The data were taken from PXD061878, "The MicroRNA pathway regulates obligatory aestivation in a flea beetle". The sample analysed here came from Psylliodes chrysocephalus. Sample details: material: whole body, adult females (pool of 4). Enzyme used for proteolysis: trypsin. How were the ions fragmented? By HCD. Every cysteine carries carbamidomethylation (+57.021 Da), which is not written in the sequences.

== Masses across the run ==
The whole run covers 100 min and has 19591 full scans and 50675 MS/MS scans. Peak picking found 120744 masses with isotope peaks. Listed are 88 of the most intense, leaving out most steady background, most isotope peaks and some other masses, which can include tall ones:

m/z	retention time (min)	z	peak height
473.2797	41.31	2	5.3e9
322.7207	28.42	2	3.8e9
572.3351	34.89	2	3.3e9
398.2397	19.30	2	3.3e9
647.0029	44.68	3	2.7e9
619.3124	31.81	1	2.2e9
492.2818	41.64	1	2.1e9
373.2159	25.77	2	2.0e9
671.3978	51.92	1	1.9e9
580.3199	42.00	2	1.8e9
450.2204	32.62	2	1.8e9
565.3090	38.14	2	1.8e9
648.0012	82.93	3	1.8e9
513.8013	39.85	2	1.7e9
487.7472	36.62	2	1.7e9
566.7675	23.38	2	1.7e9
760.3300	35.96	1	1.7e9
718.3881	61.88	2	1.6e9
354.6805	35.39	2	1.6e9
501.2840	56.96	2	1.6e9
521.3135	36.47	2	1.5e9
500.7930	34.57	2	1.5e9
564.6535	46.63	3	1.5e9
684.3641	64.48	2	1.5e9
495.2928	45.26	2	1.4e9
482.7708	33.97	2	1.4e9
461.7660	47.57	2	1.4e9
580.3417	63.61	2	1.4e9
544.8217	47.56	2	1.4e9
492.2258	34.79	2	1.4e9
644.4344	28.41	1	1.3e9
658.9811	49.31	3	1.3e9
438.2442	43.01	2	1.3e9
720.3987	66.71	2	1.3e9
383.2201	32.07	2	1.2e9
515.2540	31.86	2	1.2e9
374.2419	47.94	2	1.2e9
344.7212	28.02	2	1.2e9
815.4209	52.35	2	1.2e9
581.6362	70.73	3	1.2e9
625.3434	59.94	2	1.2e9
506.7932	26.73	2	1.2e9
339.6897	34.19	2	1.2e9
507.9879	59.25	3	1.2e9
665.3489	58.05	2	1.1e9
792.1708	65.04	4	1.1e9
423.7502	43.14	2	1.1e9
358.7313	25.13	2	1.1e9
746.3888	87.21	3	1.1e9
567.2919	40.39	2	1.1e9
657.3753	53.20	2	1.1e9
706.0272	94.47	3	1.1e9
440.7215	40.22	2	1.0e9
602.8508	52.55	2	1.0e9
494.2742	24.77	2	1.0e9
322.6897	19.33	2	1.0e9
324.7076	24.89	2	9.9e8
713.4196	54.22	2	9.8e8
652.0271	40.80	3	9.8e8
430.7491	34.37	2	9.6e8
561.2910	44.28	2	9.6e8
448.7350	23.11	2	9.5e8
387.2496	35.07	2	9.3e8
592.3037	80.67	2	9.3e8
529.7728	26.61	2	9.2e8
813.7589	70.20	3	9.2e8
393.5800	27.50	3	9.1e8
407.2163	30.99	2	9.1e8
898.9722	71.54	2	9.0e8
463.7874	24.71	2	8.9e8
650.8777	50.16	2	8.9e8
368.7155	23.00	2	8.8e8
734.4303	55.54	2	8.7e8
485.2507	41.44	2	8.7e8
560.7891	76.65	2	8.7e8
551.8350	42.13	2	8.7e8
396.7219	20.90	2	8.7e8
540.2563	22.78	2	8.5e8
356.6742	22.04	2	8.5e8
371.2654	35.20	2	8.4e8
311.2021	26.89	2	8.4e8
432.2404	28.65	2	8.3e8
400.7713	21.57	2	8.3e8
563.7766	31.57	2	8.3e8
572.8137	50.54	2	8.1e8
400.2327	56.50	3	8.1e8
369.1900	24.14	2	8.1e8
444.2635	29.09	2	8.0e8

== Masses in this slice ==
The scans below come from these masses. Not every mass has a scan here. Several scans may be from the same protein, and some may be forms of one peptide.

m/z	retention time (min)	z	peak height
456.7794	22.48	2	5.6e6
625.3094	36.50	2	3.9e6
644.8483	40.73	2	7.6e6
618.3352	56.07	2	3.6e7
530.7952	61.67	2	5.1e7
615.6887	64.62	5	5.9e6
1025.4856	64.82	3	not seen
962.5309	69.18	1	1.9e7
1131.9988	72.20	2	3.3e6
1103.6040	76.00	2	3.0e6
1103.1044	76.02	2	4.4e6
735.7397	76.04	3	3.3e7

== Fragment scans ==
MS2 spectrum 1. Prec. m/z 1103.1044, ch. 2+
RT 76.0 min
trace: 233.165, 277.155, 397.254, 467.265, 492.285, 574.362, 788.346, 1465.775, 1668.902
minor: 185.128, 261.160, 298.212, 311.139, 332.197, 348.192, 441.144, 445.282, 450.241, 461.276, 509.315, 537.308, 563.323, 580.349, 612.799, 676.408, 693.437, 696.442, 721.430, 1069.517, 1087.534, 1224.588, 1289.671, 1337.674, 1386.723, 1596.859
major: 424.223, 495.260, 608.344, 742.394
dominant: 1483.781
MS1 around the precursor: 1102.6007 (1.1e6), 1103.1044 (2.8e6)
Call: LFYLALPPSVYEDVTVHIK at M+1 (99%)
Source protein: Glucose-6-phosphate 1-dehydrogenase (PSYICH_LOCUS4146, A0A9P0CN54)
Annotated peaks: 185.128 is LA internal, 233.165 is a(2), 261.160 is b(2), 277.155 is YL internal, 298.212 is LAL internal, 311.139 is FY internal, 348.192 is YLA internal, 397.254 is y(3), 424.223 is b(3), 461.276 is YLAL internal, 495.260 is FYLA internal, 509.315 is a(4), 537.308 is b(4), 580.349 is y(5)-NH3, 608.344 is b(5), 693.437 is a(6), 696.442 is y(6), 721.430 is b(6), 742.394 is y(13)++, 1289.671 is y(11), 1386.723 is y(12), 1465.775 is y(13)-H2O, 1483.781 is y(13), 1596.859 is y(14)

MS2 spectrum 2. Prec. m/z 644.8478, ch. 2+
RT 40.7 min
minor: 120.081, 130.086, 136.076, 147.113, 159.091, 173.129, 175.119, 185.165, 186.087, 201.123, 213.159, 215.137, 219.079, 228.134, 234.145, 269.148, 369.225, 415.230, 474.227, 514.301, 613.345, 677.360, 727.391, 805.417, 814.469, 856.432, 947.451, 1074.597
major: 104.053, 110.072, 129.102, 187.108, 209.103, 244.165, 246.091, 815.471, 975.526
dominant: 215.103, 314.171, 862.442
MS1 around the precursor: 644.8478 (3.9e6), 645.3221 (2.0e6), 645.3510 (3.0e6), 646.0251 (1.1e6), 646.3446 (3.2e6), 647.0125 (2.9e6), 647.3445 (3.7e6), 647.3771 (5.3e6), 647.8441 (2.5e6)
Call: DVVLGQYVGNPK (99%)
Source protein: Glucose-6-phosphate 1-dehydrogenase (PSYICH_LOCUS4146, A0A9P0CN54)
Annotated peaks: 129.102 is y(1)-H2O, 130.086 is y(1)-NH3, 136.076 is Imm-Y, 147.113 is y(1), 185.165 is VL-CO internal, 186.087 is GQ internal, 187.108 is a(2), 213.159 is VL internal, 215.103 is b(2), 244.165 is y(2), 314.171 is b(3), 415.230 is y(4), 514.301 is y(5), 677.360 is y(6), 805.417 is y(7), 862.442 is y(8), 975.526 is y(9), 1074.597 is y(10)

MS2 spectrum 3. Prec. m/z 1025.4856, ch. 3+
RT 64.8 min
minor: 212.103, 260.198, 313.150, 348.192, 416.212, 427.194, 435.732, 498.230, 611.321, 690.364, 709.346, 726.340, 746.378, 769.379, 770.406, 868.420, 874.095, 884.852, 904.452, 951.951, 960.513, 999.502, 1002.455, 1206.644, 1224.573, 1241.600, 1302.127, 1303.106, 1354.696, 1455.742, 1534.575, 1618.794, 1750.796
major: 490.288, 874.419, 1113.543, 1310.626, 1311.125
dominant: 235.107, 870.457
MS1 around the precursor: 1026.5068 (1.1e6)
Call: DMDHDGTHFDSLYPHVFVTLGASGDLAR at M+1 (60%)
Source protein: Glucose-6-phosphate 1-dehydrogenase (PSYICH_LOCUS4146, A0A9P0CN54), if the peptide is right
Annotated peaks: 746.378 is y(8), 770.406 is y(15)++, 884.852 is b(15)++, 960.513 is y(10), 1206.644 is y(12), 1534.575 is b(13)

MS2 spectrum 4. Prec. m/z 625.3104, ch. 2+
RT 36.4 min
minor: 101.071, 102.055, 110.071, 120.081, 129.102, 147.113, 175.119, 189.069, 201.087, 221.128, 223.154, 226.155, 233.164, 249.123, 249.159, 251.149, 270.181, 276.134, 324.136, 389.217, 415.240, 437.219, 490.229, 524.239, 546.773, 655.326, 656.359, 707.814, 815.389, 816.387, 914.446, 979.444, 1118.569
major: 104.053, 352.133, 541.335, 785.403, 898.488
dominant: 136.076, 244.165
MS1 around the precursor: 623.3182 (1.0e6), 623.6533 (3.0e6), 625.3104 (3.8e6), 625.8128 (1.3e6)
Call: MGYLEDPTVPK (99%)
Source protein: a variant or close relative of Glucose-6-phosphate 1-dehydrogenase (PSYICH_LOCUS4146, A0A9P0CN54)
Annotated peaks: 102.055 is Imm-E, 104.053 is Imm-M, 129.102 is y(1)-H2O, 136.076 is Imm-Y, 147.113 is y(1), 189.069 is b(2), 226.155 is y(2)-H2O, 244.165 is y(2), 324.136 is a(3), 352.133 is b(3), 541.335 is y(5), 656.359 is y(6), 785.403 is y(7), 898.488 is y(8), 1118.569 is y(10)

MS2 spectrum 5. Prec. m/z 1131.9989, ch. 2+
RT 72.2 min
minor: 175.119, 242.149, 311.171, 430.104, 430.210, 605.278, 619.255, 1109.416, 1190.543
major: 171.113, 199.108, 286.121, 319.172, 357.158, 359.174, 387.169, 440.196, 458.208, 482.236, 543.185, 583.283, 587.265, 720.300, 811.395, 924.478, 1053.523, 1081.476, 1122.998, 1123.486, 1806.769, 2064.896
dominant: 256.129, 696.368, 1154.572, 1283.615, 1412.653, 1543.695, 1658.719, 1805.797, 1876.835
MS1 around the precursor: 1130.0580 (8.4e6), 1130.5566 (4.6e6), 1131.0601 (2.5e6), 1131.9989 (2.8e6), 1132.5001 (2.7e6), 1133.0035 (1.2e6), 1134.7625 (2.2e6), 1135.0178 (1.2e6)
Call: TPGMAFDMEETELDLTYGSR (99%)
Source protein: Glucose-6-phosphate 1-dehydrogenase (PSYICH_LOCUS4146, A0A9P0CN54)
Annotated peaks: 171.113 is a(2), 175.119 is y(1), 199.108 is b(2), 256.129 is b(3), 286.121 is PGM internal, 319.172 is y(3), 357.158 is PGMA internal, 359.174 is a(4), 387.169 is b(4), 430.210 is a(5), 440.196 is b(5)-H2O, 458.208 is b(5), 482.236 is y(4), 583.283 is y(5), 587.265 is b(6)-H2O, 605.278 is b(6), 619.255 is PGMAFD internal, 696.368 is y(6), 720.300 is b(7), 811.395 is y(7), 924.478 is y(8), 1053.523 is y(9), 1081.476 is y(19)++, 1122.998 is prec-H2O++, 1123.486 is prec-NH3++, 1154.572 is y(10), 1283.615 is y(11), 1412.653 is y(12), 1543.695 is y(13), 1658.719 is y(14), 1805.797 is y(15), 1876.835 is y(16), 2064.896 is y(18)

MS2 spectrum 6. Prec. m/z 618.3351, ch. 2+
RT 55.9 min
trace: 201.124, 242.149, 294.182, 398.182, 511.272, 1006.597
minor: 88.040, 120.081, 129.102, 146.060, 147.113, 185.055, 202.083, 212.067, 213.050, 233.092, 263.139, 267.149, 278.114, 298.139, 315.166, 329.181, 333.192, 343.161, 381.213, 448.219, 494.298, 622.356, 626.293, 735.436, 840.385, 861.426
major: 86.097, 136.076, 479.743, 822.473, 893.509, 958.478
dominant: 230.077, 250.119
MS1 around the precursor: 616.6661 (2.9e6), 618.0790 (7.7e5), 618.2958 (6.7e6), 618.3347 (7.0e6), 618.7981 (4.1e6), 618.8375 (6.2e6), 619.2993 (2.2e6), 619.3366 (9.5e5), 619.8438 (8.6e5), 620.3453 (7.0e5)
Call: DNIASIQISFK (99%)
Source protein: Glucose-6-phosphate 1-dehydrogenase (PSYICH_LOCUS4146, A0A9P0CN54)
Annotated peaks: 86.097 is Imm-L/I, 88.040 is a(1), 120.081 is Imm-F, 129.102 is y(1)-H2O, 147.113 is y(1), 201.124 is SI internal, 202.083 is a(2), 212.067 is b(2)-H2O, 213.050 is b(2)-NH3, 230.077 is b(2), 242.149 is IQ internal, 294.182 is y(2), 315.166 is a(3), 329.181 is SIQ internal, 343.161 is b(3), 381.213 is y(3), 494.298 is y(4), 622.356 is y(5), 735.436 is y(6), 822.473 is y(7), 893.509 is y(8), 1006.597 is y(9)

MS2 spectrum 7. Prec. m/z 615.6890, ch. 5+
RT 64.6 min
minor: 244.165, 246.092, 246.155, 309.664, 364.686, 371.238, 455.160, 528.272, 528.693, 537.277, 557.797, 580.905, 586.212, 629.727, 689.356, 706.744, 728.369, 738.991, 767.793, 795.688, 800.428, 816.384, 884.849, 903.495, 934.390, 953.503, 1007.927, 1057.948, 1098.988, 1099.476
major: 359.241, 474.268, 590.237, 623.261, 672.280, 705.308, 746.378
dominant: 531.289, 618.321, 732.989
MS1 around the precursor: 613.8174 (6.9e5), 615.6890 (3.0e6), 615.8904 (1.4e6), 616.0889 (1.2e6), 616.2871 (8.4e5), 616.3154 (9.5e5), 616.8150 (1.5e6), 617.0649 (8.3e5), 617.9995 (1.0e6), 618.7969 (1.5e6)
Call: DMDHDGTHFDSLYPHVFVTLGASGDLAR at M+1 (99%)
Source protein: Glucose-6-phosphate 1-dehydrogenase (PSYICH_LOCUS4146, A0A9P0CN54)
Annotated peaks: 246.155 is y(2), 309.664 is y(6)++, 359.241 is y(3), 364.686 is y(8)-H2O++, 455.160 is b(8)++, 474.268 is y(4), 528.693 is b(9)++, 531.289 is y(5), 586.212 is b(10)++, 590.237 is b(15)+++, 618.321 is y(6), 623.261 is b(16)+++, 629.727 is b(11)++, 672.280 is b(17)+++, 689.356 is y(7), 705.308 is b(18)+++, 728.369 is y(8)-H2O, 738.991 is b(19)+++, 746.378 is y(8), 767.793 is b(13)++, 795.688 is b(21)+++, 884.849 is b(15)++, 934.390 is b(16)++, 1007.927 is b(17)++, 1098.988 is b(19)-H2O++

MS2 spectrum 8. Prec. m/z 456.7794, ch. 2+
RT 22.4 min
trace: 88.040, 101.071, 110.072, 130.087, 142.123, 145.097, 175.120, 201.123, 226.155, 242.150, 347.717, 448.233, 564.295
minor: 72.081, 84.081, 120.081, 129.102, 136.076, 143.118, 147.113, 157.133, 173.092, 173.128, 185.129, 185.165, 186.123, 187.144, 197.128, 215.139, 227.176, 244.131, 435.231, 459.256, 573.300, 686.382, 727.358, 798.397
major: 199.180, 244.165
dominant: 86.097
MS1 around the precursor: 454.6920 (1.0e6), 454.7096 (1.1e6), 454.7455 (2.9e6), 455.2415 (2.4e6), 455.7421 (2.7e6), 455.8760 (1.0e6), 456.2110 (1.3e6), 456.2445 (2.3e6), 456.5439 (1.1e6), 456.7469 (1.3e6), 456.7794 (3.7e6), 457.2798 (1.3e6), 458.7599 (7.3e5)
Call: SIQVIQPK (50%)
Source protein: a variant or close relative of Glucose-6-phosphate 1-dehydrogenase (PSYICH_LOCUS4146, A0A9P0CN54), if the peptide is right
Annotated peaks: 72.081 is Imm-V, 84.081 is Imm-K-NH3, 86.097 is Imm-L/I, 101.071 is Imm-Q, 129.102 is y(1)-H2O, 130.087 is y(1)-NH3, 147.113 is y(1), 173.128 is a(2), 201.123 is b(2), 226.155 is y(2)-H2O, 242.150 is IQ internal, 244.165 is y(2)

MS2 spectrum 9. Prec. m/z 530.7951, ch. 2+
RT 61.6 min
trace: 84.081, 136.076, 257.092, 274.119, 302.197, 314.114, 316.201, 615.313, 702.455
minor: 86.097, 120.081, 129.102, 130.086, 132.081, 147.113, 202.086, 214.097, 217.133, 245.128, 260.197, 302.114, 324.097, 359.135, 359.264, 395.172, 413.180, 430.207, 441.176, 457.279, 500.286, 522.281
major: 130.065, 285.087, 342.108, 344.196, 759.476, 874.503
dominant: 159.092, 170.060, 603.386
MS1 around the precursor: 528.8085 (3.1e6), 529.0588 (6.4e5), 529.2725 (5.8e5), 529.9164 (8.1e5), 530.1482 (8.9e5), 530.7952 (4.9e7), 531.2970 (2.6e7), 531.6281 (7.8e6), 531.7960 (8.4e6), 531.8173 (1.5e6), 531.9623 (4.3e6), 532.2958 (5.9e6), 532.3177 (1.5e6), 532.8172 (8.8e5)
Call: WDGVPFVLK (99%)
Source protein: Glucose-6-phosphate 1-dehydrogenase (PSYICH_LOCUS4146, A0A9P0CN54)
Annotated peaks: 84.081 is Imm-K-NH3, 86.097 is Imm-L/I, 120.081 is Imm-F, 129.102 is y(1)-H2O, 130.086 is y(1)-NH3, 147.113 is y(1), 159.092 is Imm-W, 217.133 is PF-CO internal, 245.128 is PF internal, 260.197 is y(2), 274.119 is a(2), 302.114 is b(2), 302.197 is y(5)++, 344.196 is VPF internal, 359.135 is b(3), 359.264 is y(3), 457.279 is PFVL internal, 522.281 is prec-NH3++, 603.386 is y(5), 702.455 is y(6), 759.476 is y(7), 874.503 is y(8)

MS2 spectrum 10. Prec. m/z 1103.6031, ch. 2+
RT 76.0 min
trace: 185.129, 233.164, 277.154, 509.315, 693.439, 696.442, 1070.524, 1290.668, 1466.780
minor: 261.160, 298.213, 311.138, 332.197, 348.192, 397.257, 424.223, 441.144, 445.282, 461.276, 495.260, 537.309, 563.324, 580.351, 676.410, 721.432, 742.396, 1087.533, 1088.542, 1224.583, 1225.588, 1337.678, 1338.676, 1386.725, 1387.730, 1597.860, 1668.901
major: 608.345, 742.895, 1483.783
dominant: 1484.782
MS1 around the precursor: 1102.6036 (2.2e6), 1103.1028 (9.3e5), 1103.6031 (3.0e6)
Call: LFYLALPPSVYEDVTVHIK at M+2 (90%)
Source protein: Glucose-6-phosphate 1-dehydrogenase (PSYICH_LOCUS4146, A0A9P0CN54)
Annotated peaks: 233.164 is a(2), 261.160 is b(2), 298.213 is LAL internal, 348.192 is YLA internal, 397.257 is y(3), 424.223 is b(3), 461.276 is YLAL internal, 495.260 is FYLA internal, 509.315 is a(4), 537.309 is b(4), 580.351 is y(5)-NH3, 608.345 is b(5), 693.439 is a(6), 696.442 is y(6), 721.432 is b(6), 742.396 is y(13)++, 742.895 is y(13)++ iso1, 1386.725 is y(12), 1387.730 is y(12) iso1, 1483.783 is y(13), 1484.782 is y(13) iso1

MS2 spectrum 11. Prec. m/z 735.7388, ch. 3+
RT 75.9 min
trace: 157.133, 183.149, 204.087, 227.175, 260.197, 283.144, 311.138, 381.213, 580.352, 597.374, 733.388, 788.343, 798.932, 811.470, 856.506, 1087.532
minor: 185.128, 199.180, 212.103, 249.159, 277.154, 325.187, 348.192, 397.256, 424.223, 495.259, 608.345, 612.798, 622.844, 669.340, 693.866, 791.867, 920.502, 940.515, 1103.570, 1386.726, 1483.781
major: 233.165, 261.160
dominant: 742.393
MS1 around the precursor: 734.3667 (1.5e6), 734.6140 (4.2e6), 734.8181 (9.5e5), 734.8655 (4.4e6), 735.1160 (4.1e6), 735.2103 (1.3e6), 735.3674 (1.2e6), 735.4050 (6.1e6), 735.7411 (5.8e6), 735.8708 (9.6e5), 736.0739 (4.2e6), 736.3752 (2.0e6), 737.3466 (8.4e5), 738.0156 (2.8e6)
Call: LFYLALPPSVYEDVTVHIK at M+1 (99%)
Source protein: Glucose-6-phosphate 1-dehydrogenase (PSYICH_LOCUS4146, A0A9P0CN54)
Annotated peaks: 157.133 is LA-CO internal, 185.128 is LA internal, 233.165 is a(2), 249.159 is YL-CO internal, 260.197 is y(2), 261.160 is b(2), 277.154 is YL internal, 283.144 is FY-CO internal, 311.138 is FY internal, 348.192 is YLA internal, 381.213 is PPSV internal, 397.256 is y(3), 424.223 is b(3), 495.259 is FYLA internal, 580.352 is a(5), 597.374 is y(5), 608.345 is b(5), 693.866 is y(12)++, 733.388 is y(13)-H2O++, 742.393 is y(13)++, 798.932 is y(14)++, 811.470 is y(7), 940.515 is y(8), 1103.570 is y(9), 1386.726 is y(12), 1483.781 is y(13)

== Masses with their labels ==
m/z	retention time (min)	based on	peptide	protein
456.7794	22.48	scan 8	SIQVIQPK (uncertain)	a variant or close relative of Glucose-6-phosphate 1-dehydrogenase (A0A9P0CN54), if the peptide is right
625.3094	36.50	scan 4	MGYLEDPTVPK	a variant or close relative of Glucose-6-phosphate 1-dehydrogenase (A0A9P0CN54)
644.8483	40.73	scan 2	DVVLGQYVGNPK	Glucose-6-phosphate 1-dehydrogenase (A0A9P0CN54)
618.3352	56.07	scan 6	DNIASIQISFK	Glucose-6-phosphate 1-dehydrogenase (A0A9P0CN54)
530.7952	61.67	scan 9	WDGVPFVLK	Glucose-6-phosphate 1-dehydrogenase (A0A9P0CN54)
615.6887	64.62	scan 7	DMDHDGTHFDSLYPHVFVTLGASGDLAR at M+1	Glucose-6-phosphate 1-dehydrogenase (A0A9P0CN54)
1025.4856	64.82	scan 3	DMDHDGTHFDSLYPHVFVTLGASGDLAR at M+1 (uncertain)	Glucose-6-phosphate 1-dehydrogenase (A0A9P0CN54), if the peptide is right
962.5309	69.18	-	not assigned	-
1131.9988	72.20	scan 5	TPGMAFDMEETELDLTYGSR	Glucose-6-phosphate 1-dehydrogenase (A0A9P0CN54)
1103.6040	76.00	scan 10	LFYLALPPSVYEDVTVHIK at M+2	Glucose-6-phosphate 1-dehydrogenase (A0A9P0CN54)
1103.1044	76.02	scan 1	LFYLALPPSVYEDVTVHIK at M+1	Glucose-6-phosphate 1-dehydrogenase (A0A9P0CN54)
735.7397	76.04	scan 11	LFYLALPPSVYEDVTVHIK at M+1	Glucose-6-phosphate 1-dehydrogenase (A0A9P0CN54)

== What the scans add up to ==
- Scans 1, 2, 4, 5, 6, 7, 9, 10 and 11: 7 peptides of Glucose-6-phosphate 1-dehydrogenase (PSYICH_LOCUS4146, A0A9P0CN54) or of its close relatives. Scans 3 and 8 may belong here too.